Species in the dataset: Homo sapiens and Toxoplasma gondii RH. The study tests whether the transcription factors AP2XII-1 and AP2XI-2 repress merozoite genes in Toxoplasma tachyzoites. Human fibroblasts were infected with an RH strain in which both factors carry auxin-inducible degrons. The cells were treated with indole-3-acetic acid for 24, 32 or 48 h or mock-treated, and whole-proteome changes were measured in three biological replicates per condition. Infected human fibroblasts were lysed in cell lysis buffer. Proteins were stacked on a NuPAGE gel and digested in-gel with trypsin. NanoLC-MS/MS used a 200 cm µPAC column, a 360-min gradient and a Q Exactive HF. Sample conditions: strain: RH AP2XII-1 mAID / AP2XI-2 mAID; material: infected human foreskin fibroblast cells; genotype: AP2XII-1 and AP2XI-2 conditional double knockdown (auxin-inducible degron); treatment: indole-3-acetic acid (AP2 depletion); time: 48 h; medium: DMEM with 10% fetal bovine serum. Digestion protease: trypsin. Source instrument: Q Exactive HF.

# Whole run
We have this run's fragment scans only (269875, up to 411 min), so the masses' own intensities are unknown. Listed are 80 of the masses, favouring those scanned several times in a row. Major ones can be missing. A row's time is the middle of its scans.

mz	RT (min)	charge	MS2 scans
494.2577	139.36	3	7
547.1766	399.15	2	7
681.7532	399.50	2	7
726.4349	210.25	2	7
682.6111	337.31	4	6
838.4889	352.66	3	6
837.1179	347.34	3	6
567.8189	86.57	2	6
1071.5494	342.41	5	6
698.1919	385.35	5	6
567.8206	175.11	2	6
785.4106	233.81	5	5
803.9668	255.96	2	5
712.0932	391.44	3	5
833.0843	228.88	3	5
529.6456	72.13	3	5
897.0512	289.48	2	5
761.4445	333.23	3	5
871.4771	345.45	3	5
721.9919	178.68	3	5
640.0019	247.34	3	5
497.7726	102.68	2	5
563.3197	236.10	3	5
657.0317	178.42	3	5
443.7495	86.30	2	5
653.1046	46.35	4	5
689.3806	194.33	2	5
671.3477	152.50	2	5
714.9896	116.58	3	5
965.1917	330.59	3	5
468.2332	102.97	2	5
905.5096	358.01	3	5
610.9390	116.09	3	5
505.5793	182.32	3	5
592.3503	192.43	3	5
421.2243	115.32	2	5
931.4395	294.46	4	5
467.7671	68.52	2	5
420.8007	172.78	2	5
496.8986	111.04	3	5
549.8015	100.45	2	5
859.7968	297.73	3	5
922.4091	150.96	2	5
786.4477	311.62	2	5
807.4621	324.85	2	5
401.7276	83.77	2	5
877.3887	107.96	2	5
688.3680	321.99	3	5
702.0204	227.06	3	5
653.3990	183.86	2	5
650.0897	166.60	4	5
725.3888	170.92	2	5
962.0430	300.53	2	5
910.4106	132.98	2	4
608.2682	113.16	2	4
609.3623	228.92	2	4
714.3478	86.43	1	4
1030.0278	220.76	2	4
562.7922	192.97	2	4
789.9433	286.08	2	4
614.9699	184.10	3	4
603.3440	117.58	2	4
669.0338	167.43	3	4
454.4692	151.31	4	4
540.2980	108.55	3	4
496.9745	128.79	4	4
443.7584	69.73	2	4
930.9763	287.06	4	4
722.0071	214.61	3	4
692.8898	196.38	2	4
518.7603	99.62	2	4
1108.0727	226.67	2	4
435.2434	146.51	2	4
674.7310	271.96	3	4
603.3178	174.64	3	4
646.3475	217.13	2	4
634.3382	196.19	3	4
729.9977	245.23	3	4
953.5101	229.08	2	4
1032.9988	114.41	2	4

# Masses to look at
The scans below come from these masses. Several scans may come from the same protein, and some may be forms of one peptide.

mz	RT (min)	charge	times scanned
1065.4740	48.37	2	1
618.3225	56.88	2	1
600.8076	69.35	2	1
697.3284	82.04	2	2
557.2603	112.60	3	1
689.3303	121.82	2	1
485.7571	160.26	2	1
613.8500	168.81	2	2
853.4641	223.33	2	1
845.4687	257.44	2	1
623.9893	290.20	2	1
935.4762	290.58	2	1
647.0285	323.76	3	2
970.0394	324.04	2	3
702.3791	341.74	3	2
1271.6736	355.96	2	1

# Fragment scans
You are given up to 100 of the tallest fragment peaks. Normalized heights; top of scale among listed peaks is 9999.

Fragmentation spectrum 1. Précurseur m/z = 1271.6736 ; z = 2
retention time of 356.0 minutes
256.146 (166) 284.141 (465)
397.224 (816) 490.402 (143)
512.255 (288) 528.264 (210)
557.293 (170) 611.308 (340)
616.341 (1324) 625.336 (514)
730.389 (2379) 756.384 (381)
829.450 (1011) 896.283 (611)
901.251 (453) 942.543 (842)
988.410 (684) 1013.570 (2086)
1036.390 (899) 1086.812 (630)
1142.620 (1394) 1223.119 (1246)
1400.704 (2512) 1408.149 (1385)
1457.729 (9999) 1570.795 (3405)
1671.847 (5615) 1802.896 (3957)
Explained peaks:
  256.146 int(PW-CO)
  284.141 int(PW)
  397.224 int(IPW)
  512.255 int(DIPW)
  528.264 int(PWLM)
  616.341 y_6
  625.336 b_5
  730.389 y_7
  829.450 y_8
  942.543 y_9
  1013.570 y_10
  1142.620 y_11
  1400.704 y_13
  1457.729 y_14
  1570.795 y_15
  1671.847 y_16
  1802.896 y_17
Possible peptides:
1. LDIPWLMTLGEEEALVNPSASVR as its M+2 isotope (confidence 90%)
Protein: Inner membrane complex protein IMC2A (BN1205_068950, B9Q8E3, Toxoplasma gondii)

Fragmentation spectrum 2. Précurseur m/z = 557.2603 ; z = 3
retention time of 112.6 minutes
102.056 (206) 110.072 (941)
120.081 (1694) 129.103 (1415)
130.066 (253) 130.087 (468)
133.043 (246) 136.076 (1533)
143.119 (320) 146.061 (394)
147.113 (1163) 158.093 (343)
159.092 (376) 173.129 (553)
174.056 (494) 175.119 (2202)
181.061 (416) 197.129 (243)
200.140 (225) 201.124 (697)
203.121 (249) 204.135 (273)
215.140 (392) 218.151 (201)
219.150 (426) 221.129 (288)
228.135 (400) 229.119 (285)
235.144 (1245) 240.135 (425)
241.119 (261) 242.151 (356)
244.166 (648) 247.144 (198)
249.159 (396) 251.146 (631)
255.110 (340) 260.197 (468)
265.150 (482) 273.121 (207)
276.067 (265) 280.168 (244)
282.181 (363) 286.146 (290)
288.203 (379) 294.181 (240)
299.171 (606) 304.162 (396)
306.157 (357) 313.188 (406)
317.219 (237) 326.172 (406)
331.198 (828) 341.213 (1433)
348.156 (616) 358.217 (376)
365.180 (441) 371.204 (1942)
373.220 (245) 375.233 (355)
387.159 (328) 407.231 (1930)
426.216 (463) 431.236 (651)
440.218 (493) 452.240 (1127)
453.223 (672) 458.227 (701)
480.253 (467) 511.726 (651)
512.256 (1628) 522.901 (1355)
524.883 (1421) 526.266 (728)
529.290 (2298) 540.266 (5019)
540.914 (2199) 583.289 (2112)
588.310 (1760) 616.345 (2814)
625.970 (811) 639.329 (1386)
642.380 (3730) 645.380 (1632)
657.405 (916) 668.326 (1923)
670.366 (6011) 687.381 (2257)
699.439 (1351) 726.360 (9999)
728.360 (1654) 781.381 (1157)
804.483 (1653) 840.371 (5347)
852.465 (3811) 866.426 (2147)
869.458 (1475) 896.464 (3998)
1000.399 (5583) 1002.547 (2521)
Explained peaks:
  120.081 imm F
  133.043 imm C(cam)
  158.093 y_1-NH3
  159.092 imm W
  175.119 y_1
  255.110 int(GNT-H2O)
  273.121 int(GNT)
  306.157 y_2
  371.204 b_3
  453.223 y_3
  540.266 b_4-NH3
  668.326 y_5
  670.366 b_5
  840.371 y_7
  1000.399 y_8
Possible peptides:
1. VRDWIC[Carbamidomethyl]DGNTFMR (confidence 99%)
Protein: Inner membrane complex protein IMC2A (BN1205_068950, B9Q8E3, Toxoplasma gondii)

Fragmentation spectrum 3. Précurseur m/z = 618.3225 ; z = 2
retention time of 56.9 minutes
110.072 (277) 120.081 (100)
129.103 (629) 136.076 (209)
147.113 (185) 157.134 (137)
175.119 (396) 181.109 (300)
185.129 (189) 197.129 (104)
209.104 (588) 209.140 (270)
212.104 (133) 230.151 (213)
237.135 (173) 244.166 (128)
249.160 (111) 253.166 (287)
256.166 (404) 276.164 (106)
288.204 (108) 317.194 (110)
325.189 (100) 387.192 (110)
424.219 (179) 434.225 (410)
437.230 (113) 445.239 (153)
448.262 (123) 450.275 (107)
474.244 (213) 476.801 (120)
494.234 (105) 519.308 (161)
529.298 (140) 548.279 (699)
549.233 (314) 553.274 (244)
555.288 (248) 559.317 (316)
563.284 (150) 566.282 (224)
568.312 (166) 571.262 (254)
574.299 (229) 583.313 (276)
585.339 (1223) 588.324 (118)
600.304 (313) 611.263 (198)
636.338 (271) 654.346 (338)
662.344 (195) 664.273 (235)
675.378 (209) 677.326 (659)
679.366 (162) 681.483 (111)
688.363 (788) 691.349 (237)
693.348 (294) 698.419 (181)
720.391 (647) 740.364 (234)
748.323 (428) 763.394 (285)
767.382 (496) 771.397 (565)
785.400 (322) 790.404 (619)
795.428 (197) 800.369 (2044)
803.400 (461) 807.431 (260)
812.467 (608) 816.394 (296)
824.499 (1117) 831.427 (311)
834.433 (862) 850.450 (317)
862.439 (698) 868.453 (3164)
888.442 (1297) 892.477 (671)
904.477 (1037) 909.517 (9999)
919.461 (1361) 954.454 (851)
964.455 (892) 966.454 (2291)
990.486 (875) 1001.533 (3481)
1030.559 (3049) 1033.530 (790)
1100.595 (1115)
Explained peaks:
  136.076 imm Y
  175.119 y_1
  253.166 b_2-NH3
  317.194 y_3
  387.192 b_6-NH3^2+
  548.279 b_4
  553.274 y_9-NH3^2+
  559.317 y_5
  677.326 b_5
  688.363 y_6
  790.404 b_6
  803.400 y_7
  919.461 b_7
  966.454 y_8
  990.486 b_8
Possible peptides:
1. LRYDELEAAR (confidence 99%)
Protein: Inner membrane complex protein IMC2A (BN1205_068950, B9Q8E3, Toxoplasma gondii)

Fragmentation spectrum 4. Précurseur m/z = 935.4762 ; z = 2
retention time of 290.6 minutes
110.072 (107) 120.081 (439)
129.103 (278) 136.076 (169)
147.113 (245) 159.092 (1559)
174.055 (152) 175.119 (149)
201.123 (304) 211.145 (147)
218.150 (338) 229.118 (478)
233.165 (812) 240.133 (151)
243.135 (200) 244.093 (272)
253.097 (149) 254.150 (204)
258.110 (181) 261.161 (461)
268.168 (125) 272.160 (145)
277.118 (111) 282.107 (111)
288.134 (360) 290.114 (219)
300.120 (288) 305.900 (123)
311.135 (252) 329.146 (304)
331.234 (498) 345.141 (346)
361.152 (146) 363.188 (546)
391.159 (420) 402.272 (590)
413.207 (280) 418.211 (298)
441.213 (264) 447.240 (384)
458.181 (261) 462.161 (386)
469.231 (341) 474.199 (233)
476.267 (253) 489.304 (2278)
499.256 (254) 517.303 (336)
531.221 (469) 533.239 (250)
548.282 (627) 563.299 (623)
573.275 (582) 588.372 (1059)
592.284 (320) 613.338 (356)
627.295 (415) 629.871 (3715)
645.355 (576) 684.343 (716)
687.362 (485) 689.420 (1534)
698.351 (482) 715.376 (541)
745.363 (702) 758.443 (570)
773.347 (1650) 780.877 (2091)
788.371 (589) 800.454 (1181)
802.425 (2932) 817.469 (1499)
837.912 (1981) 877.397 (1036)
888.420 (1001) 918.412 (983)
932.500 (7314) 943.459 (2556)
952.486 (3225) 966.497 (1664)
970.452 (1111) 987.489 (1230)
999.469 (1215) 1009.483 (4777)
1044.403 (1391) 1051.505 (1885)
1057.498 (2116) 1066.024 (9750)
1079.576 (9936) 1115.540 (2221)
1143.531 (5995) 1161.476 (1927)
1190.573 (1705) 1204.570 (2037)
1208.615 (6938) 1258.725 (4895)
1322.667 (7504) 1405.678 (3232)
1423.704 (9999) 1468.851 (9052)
Explained peaks:
  120.081 imm F
  129.103 y_1-H2O
  147.113 y_1
  159.092 imm W
  201.123 y_2-NH3
  218.150 y_2
  233.165 a_2
  244.093 int(NE)
  254.150 int(SAL-H2O)
  261.161 b_2
  272.160 int(SAL)
  277.118 int(EF)
  288.134 int(WT)
  331.234 y_3
  345.141 int(TNE)
  391.159 int(NEF)
  402.272 y_4
  447.240 b_3
  489.304 y_5
  531.221 int(WTNE)
  548.282 b_4
  588.372 y_6
  689.420 y_7
  800.454 y_8-NH3
  817.469 y_8
  932.500 y_9
  1079.576 y_10
  1208.615 y_11
  1322.667 y_12
  1423.704 y_13
Possible peptides:
1. FLWTNEFDQTVSALAK (confidence 99%)
Protein: Inner membrane complex protein IMC2A (BN1205_068950, B9Q8E3, Toxoplasma gondii)

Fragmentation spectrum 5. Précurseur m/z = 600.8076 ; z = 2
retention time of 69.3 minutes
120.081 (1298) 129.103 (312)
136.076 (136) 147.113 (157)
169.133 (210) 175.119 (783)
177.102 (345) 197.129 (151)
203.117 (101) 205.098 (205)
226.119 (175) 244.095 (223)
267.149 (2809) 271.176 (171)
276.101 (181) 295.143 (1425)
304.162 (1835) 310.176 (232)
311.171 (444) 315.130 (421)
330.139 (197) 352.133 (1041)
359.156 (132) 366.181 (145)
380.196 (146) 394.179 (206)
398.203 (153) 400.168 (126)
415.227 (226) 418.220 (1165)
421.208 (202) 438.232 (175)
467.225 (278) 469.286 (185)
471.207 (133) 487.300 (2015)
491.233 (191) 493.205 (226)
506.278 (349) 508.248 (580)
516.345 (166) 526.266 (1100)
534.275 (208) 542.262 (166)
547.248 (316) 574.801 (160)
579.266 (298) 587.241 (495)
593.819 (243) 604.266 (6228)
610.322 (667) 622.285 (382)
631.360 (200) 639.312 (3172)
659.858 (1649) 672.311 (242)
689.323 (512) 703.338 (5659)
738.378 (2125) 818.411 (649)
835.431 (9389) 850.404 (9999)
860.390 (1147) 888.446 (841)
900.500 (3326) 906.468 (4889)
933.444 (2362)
Explained peaks:
  120.081 imm F
  129.103 y_1-H2O
  136.076 imm Y
  147.113 y_1
  267.149 a_2
  295.143 b_2
  310.176 y_2
  311.171 int(PVN)
  330.139 int(NSQ)
  366.181 b_3
  398.203 int(PVNS)
  418.220 y_7^2+
  421.208 y_3-NH3
  438.232 y_3
  493.205 int(NSQY)
  526.266 int(PVNSQ)
  622.285 y_5-NH3
  639.312 y_5
  689.323 int(PVNSQY)
  738.378 y_6
  818.411 y_7-NH3
  835.431 y_7
  906.468 y_8
Possible peptides:
1. FFAPVNSQYK (confidence 99%)
Protein: Inner membrane complex protein IMC2A (BN1205_068950, B9Q8E3, Toxoplasma gondii)

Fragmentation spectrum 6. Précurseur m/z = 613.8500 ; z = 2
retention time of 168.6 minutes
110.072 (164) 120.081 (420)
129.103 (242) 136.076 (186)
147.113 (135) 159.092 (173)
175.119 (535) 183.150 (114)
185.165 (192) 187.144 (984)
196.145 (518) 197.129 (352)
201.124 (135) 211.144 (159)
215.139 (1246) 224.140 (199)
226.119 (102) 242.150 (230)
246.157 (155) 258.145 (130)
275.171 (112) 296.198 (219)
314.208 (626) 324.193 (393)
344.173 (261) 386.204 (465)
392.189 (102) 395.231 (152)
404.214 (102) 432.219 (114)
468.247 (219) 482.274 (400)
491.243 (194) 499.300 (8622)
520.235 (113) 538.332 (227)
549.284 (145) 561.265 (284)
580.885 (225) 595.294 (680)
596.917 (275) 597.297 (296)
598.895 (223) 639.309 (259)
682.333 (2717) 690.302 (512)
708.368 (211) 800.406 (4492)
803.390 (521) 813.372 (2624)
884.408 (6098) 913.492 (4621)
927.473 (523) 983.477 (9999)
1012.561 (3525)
Explained peaks:
  159.092 imm W
  175.119 y_1
  187.144 a_2
  197.129 b_2-H2O
  215.139 b_2
  296.198 b_3-H2O
  314.208 b_3
  392.189 y_6-NH3^2+
  482.274 y_4-NH3
  499.300 y_4
  597.297 y_5-NH3
  800.406 y_6
  913.492 y_7
  1012.561 y_8
Possible peptides:
1. TLVLWDPVQR (confidence 99%)
Protein: Inner membrane complex protein IMC2A (BN1205_068950, B9Q8E3, Toxoplasma gondii)

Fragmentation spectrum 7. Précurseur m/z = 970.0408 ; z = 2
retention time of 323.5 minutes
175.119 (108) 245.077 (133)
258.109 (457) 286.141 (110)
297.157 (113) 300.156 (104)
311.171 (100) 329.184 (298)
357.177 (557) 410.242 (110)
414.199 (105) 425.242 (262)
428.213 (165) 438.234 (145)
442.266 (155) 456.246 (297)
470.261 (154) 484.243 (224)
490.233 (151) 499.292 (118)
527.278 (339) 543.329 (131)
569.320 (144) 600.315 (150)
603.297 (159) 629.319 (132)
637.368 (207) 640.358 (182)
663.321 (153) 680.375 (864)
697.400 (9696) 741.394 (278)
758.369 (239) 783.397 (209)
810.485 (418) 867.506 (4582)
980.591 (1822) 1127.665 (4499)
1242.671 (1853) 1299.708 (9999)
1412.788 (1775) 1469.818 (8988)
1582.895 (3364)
Explained peaks:
  175.119 y_1
  258.109 b_3
  286.141 int(DAV)
  329.184 a_4
  357.177 b_4
  442.266 a_5
  470.261 b_5
  499.292 a_6
  527.278 b_6
  543.329 y_5
  680.375 y_7-NH3
  810.485 y_8
  867.506 y_9
  980.591 y_10
  1127.665 y_11
  1242.671 b_13
  1299.708 y_13
  1412.788 y_14
  1469.818 y_15
  1582.895 y_16
Possible peptides:
1. ADAVLGLGDFLGIPGPLSAR (confidence 99%)
Protein: Inner membrane complex protein IMC2A (BN1205_068950, B9Q8E3, Toxoplasma gondii)

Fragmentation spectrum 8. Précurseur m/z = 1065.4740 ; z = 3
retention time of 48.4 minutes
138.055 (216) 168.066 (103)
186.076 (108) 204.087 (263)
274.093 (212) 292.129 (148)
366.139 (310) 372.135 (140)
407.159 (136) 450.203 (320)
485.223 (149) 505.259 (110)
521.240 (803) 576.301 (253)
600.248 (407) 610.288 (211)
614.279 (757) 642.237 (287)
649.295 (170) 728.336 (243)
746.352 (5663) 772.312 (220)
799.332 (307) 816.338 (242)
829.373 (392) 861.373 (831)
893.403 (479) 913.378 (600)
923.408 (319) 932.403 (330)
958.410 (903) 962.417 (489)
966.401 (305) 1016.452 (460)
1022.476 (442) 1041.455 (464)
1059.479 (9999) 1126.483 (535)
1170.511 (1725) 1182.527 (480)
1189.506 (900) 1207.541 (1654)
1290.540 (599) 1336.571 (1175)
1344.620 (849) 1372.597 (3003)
Explained peaks:
  292.129 b_2
  407.159 b_3
  450.203 y_4
  521.240 y_5
  600.248 int(PQAGMD)
  610.288 int(PTDPQA)
  649.295 y_6
  728.336 y_7-H2O
  746.352 y_7
  861.373 y_8
  932.403 b_7
  962.417 y_9
  1041.455 y_10-H2O
  1059.479 y_10
  1170.511 y_11-NH3
  1189.506 b_9
  1290.540 b_10
Possible peptides:
1. YQDQM[Oxidation]IHEQTQNQSEQQPTDPQAGMDK as its M+3 isotope (confidence 80%)
2. YQDQM[Oxidation]IHEQTQN[Deamidated]QSEQQPTDPQAGMDK as its M+2 isotope (confidence 5%)
Deamidation and a 13C precursor both add about 1 Da.
Protein: Inner membrane complex protein IMC2A (BN1205_068950, B9Q8E3, Toxoplasma gondii)

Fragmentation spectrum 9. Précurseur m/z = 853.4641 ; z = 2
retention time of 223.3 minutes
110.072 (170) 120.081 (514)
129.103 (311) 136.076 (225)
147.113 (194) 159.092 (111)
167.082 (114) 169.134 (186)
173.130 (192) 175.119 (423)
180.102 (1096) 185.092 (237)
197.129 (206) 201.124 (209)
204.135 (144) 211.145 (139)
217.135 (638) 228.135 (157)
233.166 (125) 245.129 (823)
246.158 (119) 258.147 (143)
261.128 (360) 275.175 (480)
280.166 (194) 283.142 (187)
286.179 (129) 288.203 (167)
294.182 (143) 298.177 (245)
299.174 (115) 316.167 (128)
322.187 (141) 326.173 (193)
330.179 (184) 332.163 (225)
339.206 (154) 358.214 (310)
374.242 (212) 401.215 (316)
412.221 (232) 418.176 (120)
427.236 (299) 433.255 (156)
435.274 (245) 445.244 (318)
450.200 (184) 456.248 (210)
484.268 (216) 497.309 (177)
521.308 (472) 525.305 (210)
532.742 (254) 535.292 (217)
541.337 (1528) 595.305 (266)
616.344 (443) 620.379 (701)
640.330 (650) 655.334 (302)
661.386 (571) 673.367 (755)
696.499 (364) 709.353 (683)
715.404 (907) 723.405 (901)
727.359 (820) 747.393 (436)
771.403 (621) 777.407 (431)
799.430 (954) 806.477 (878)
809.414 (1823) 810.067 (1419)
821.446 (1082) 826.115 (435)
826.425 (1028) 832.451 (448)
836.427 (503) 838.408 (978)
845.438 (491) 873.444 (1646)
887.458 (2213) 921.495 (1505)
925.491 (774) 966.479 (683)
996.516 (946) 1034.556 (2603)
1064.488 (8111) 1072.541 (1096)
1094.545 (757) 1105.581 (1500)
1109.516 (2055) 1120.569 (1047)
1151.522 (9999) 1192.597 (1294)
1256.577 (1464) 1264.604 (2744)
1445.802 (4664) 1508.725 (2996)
Explained peaks:
  120.081 imm F
  129.103 y_1-H2O
  147.113 y_1
  197.129 b_2-CH4SO
  204.135 y_2
  258.147 y_3-NH3
  261.128 b_2
  275.175 y_3
  294.182 b_3-CH4SO
  374.242 y_4
  521.308 y_5
  620.379 y_6
  723.405 y_14^2+
  806.477 y_8
  921.495 y_9
  1445.802 y_14
Possible peptides:
1. LM[Oxidation]PSLNLDSVVFVAGK (confidence 90%)
Protein: Inner membrane complex protein IMC2A (BN1205_068950, B9Q8E3, Toxoplasma gondii)

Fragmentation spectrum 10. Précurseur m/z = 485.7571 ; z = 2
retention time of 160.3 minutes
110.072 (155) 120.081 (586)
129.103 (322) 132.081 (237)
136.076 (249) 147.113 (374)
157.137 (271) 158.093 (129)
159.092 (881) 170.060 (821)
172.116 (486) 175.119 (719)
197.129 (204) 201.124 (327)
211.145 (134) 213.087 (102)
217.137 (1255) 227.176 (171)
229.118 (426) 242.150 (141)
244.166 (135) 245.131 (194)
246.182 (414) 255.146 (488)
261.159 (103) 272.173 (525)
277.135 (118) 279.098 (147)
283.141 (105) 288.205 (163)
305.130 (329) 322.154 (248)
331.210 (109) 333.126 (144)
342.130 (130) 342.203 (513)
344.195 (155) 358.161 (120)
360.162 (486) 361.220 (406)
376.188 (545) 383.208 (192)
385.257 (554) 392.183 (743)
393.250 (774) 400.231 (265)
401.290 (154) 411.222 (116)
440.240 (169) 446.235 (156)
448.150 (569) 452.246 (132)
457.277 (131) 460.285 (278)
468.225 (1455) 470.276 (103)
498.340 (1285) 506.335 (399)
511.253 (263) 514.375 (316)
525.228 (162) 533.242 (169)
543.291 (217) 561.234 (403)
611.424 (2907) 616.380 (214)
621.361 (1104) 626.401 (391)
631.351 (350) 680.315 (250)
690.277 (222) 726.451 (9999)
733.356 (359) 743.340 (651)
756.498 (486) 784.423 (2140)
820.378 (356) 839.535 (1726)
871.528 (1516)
Explained peaks:
  120.081 imm F
  129.103 y_1-H2O
  136.076 imm Y
  147.113 y_1
  159.092 imm W
  246.182 y_2
  322.154 a_2
  393.250 y_3
  506.335 y_4
  621.361 y_5
  784.423 y_6
Possible peptides:
1. WYDIFVK (confidence 99%)
Protein: Inner membrane complex protein IMC2A (BN1205_068950, B9Q8E3, Toxoplasma gondii)
Apparently also in the isolation window: MIDLIIPR [z=2] - y_1 175.119, b_2 245.131, y_2 272.173, b_3 360.162, y_3 385.257, y_4 498.340, y_5 611.424, y_6 726.451, y_7 839.535

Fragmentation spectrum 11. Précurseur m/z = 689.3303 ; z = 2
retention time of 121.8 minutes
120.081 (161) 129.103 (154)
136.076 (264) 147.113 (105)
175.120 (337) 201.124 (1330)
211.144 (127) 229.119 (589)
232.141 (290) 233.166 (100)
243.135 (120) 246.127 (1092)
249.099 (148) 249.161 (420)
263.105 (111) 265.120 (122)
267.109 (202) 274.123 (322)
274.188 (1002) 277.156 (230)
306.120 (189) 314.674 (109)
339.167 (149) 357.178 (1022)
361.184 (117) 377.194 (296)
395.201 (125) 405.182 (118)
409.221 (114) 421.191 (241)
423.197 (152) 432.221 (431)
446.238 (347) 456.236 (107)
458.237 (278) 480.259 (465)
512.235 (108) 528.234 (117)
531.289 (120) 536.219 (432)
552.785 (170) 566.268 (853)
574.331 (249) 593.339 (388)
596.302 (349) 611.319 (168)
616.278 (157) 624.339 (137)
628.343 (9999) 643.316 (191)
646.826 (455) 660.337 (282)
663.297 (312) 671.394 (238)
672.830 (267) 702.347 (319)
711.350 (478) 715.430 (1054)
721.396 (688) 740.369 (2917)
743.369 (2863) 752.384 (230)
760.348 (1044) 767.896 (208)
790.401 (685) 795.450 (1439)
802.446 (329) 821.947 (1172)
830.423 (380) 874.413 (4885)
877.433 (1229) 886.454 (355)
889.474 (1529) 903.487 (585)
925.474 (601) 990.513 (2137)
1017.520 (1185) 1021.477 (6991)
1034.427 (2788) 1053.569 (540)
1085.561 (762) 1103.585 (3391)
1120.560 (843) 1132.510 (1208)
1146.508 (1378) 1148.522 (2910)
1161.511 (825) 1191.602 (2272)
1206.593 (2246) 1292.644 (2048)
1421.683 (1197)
Explained peaks:
  120.081 imm F
  175.120 y_1
  201.124 a_2
  229.119 b_2
  232.141 y_2
  314.674 y_6^2+
  339.167 b_3-H2O
  357.178 b_3
  361.184 y_3
  432.221 y_4
  531.289 y_5
  566.268 y_10-H2O^2+
  611.319 y_6-NH3
  628.343 y_6
  743.369 y_7
  874.413 y_8
  1021.477 y_9
  1132.510 y_10-NH3
  1146.508 b_10
Possible peptides:
1. DIQFMDPVAEGR (confidence 99%)
Protein: Inner membrane complex protein IMC2A (BN1205_068950, B9Q8E3, Toxoplasma gondii)
Apparently also in the isolation window: EHGVPILISEIHPGQPADR [z=3] - b_2 267.109, b_4 423.197, y_4 458.237, y_6 643.316, y_7 740.369, y_8 877.433, y_9 990.513, y_11 1206.593

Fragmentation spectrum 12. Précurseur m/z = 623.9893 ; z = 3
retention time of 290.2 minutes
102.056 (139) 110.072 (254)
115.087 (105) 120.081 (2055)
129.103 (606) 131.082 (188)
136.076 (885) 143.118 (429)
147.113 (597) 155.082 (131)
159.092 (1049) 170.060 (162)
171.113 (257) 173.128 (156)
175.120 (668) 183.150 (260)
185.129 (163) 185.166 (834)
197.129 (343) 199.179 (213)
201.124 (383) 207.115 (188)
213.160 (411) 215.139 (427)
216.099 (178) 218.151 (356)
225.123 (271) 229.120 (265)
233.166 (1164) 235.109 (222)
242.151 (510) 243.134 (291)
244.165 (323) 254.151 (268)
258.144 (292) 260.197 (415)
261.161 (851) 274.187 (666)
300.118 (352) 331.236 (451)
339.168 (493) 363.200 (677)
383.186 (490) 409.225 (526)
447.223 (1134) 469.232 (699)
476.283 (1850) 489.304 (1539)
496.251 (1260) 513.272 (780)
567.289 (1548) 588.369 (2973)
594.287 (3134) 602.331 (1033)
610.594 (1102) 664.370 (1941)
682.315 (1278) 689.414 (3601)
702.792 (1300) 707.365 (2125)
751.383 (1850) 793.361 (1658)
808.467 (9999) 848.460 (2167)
Same neutral mass as scan 4, in a different charge state and at about the same time. The peaks in common include scan 4's b_2, y_1, y_2, y_3, y_5, y_6 and y_7.
Explained peaks:
  102.056 imm E
  120.081 imm F
  129.103 y_1-H2O
  147.113 y_1
  159.092 imm W
  201.124 y_2-NH3
  218.151 y_2
  233.166 a_2
  258.144 int(VSA)
  261.161 b_2
  331.236 y_3
  489.304 y_5
  588.369 y_6
  689.414 y_7
Possible peptides:
1. FLWTNEFDQTVSALAK (confidence 90%)
Protein: Inner membrane complex protein IMC2A (BN1205_068950, B9Q8E3, Toxoplasma gondii)

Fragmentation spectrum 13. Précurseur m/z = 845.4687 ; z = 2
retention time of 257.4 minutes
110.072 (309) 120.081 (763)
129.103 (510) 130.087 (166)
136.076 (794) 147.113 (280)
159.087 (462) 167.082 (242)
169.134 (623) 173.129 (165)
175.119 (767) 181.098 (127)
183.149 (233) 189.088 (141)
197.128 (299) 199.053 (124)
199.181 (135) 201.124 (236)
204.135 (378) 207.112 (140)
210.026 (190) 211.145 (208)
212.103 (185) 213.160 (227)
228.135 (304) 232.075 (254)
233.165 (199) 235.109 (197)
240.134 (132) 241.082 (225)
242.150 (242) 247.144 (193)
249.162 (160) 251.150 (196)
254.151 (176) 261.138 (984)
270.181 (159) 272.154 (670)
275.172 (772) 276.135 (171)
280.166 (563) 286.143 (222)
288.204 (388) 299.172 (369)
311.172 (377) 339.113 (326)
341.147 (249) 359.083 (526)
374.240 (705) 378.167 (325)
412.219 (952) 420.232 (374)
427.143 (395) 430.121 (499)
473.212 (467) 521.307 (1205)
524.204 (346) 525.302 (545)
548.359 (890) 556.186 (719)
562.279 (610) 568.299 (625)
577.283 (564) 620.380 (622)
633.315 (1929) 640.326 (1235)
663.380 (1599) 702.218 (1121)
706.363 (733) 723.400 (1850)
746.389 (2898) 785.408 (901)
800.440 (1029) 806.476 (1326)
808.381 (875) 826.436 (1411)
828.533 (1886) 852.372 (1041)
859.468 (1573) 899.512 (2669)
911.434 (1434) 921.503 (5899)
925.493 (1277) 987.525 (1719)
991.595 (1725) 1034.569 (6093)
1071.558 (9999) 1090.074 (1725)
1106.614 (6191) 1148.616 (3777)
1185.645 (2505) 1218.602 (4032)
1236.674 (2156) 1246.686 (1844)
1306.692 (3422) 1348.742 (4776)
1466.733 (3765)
Relative to scan 9, this peptide measures about 15.99 Da lighter. Shared peaks include scan 9's y_2, y_3, y_4, y_5, y_6, y_8, y_9 and y_14^2+.
Explained peaks:
  120.081 imm F
  129.103 y_1-H2O
  130.087 y_1-NH3
  147.113 y_1
  204.135 y_2
  228.135 int(VAG)
  275.172 y_3
  374.240 y_4
  412.219 int(PSLN)
  521.307 y_5
  525.302 int(PSLNL)
  620.380 y_6
  640.326 int(PSLNLD)
  723.400 y_14^2+
  806.476 y_8
  921.503 y_9
  1034.569 y_10
  1148.616 y_11
  1348.742 y_13
Possible peptides:
1. LMPSLNLDSVVFVAGK (confidence 99%)
Protein: Inner membrane complex protein IMC2A (BN1205_068950, B9Q8E3, Toxoplasma gondii)

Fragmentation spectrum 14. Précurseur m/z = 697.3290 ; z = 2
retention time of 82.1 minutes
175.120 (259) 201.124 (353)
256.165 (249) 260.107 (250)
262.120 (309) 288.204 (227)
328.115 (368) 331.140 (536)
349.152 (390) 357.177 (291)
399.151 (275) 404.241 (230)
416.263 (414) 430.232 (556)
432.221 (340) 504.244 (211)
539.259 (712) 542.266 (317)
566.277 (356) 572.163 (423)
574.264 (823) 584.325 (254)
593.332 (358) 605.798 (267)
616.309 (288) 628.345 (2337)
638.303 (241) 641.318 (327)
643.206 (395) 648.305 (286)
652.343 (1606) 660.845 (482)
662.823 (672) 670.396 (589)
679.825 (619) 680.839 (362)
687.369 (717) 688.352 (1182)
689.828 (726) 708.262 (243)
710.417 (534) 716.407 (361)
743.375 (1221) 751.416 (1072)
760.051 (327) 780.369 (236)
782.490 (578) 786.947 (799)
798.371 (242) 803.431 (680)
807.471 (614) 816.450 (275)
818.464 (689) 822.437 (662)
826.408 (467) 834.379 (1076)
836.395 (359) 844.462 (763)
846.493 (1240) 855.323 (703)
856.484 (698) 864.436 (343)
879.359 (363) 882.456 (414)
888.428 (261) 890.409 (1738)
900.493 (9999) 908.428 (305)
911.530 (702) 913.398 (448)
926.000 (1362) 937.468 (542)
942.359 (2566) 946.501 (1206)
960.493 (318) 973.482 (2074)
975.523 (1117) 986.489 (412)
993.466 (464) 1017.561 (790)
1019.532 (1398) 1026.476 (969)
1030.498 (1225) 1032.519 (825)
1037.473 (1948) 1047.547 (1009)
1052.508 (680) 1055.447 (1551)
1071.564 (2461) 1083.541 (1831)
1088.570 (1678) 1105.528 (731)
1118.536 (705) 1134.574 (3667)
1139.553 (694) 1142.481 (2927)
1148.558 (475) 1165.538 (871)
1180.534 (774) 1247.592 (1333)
Against scan 11, this peptide measures about 16.00 Da heavier. Shared peaks include scan 11's b_3, y_1, y_4, y_6 and y_7. Moved by the same mass: that scan's y_8 to 890.409, y_9 to 1037.473.
Explained peaks:
  175.120 y_1
  201.124 a_2
  357.177 b_3
  432.221 y_4
  504.244 b_4
  574.264 y_10-H2O^2+
  628.345 y_6
  743.375 y_7
  826.408 y_8-CH4SO
  890.409 y_8
  973.482 y_9-CH4SO
  1037.473 y_9
  1165.538 y_10
Possible peptides:
1. DIQFM[Oxidation]DPVAEGR (confidence 90%)
Protein: Inner membrane complex protein IMC2A (BN1205_068950, B9Q8E3, Toxoplasma gondii)

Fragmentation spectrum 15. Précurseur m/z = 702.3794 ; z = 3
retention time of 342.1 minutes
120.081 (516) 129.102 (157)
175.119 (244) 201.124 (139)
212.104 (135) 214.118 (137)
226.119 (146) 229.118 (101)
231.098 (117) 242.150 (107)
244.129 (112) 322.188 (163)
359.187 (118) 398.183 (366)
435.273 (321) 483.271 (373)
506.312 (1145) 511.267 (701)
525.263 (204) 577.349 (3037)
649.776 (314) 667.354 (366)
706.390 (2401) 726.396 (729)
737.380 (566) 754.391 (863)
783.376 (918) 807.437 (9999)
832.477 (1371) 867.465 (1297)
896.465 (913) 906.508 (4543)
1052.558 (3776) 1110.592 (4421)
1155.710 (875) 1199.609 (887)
Explained peaks:
  120.081 imm F
  175.119 y_1
  201.124 int(VT)
  212.104 int(PN)
  226.119 b_2-H2O
  231.098 int(TE)
  242.150 int(LQ)
  244.129 b_2
  322.188 y_2
  398.183 int(PNW)
  435.273 y_3
  506.312 y_4
  511.267 int(PNWL)
  577.349 y_5
  706.390 y_6
  726.396 a_6
  754.391 b_6
  807.437 y_7
  867.465 b_7
  906.508 y_8
  1052.558 b_9
  1110.592 y_10
  1199.609 b_10
Possible peptides:
1. DKPNWLLQGFVTEAALFR (confidence 99%)
Protein: Inner membrane complex protein IMC2A (BN1205_068950, B9Q8E3, Toxoplasma gondii)

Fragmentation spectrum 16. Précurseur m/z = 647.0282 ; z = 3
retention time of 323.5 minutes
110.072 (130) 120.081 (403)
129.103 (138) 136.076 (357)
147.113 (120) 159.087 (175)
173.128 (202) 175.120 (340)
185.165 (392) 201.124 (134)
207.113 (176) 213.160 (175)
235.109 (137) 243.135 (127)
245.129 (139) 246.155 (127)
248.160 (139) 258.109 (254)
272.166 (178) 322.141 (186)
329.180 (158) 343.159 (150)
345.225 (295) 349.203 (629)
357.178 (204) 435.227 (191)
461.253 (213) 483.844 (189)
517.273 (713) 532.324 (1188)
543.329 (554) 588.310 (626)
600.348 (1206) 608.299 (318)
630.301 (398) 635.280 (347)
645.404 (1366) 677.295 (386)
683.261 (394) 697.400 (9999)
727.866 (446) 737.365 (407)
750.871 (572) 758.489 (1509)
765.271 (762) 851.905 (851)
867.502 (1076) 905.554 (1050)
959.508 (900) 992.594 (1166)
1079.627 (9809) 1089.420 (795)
The same neutral mass as scan 7, in a different charge state and at about the same time. The peaks in common include that scan's b_3, b_4, y_1, y_5 and y_9.
Explained peaks:
  120.081 imm F
  175.120 y_1
  246.155 y_2
  258.109 b_3
  272.166 y_5^2+
  329.180 a_4
  343.159 int(GLGD)
  349.203 y_7^2+
  357.178 b_4
  543.329 y_5
  600.348 y_6
  697.400 b_8
  867.502 y_9
Possible peptides:
1. ADAVLGLGDFLGIPGPLSAR (confidence 90%)
Protein: Inner membrane complex protein IMC2A (BN1205_068950, B9Q8E3, Toxoplasma gondii)
Apparently also in the isolation window: LVSSFLLPFLR [z=2] - b_2 213.160, y_4 532.324, y_6 758.489, y_8 992.594, y_9 1079.627

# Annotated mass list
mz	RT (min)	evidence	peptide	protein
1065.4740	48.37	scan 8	YQDQM[Oxidation]IHEQTQNQSEQQPTDPQAGMDK as its M+3 isotope (uncertain)	Inner membrane complex protein IMC2A (B9Q8E3)
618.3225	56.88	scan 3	LRYDELEAAR	Inner membrane complex protein IMC2A (B9Q8E3)
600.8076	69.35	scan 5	FFAPVNSQYK	Inner membrane complex protein IMC2A (B9Q8E3)
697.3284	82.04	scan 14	DIQFM[Oxidation]DPVAEGR	Inner membrane complex protein IMC2A (B9Q8E3)
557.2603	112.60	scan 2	VRDWIC[Carbamidomethyl]DGNTFMR	Inner membrane complex protein IMC2A (B9Q8E3)
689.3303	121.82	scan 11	DIQFMDPVAEGR	Inner membrane complex protein IMC2A (B9Q8E3)
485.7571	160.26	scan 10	WYDIFVK	Inner membrane complex protein IMC2A (B9Q8E3)
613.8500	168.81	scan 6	TLVLWDPVQR	Inner membrane complex protein IMC2A (B9Q8E3)
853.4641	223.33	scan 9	LM[Oxidation]PSLNLDSVVFVAGK	Inner membrane complex protein IMC2A (B9Q8E3)
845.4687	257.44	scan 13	LMPSLNLDSVVFVAGK	Inner membrane complex protein IMC2A (B9Q8E3)
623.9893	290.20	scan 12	FLWTNEFDQTVSALAK	Inner membrane complex protein IMC2A (B9Q8E3)
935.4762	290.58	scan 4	FLWTNEFDQTVSALAK	Inner membrane complex protein IMC2A (B9Q8E3)
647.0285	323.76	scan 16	ADAVLGLGDFLGIPGPLSAR	Inner membrane complex protein IMC2A (B9Q8E3)
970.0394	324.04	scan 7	ADAVLGLGDFLGIPGPLSAR	Inner membrane complex protein IMC2A (B9Q8E3)
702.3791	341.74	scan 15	DKPNWLLQGFVTEAALFR	Inner membrane complex protein IMC2A (B9Q8E3)
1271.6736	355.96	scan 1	LDIPWLMTLGEEEALVNPSASVR as its M+2 isotope	Inner membrane complex protein IMC2A (B9Q8E3)

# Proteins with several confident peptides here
- Scans 1, 2, 3, 4, 5, 6, 7, 8, 9, 10, 11, 12, 13, 14, 15 and 16: 12 peptides of Inner membrane complex protein IMC2A (BN1205_068950, B9Q8E3, Toxoplasma gondii). These scans cover residues 91-116, 144-161, 166-192, 209-221, 416-431, 438-457, 465-471, 475-497, 718-727 and 777-798 of its 1596 residues.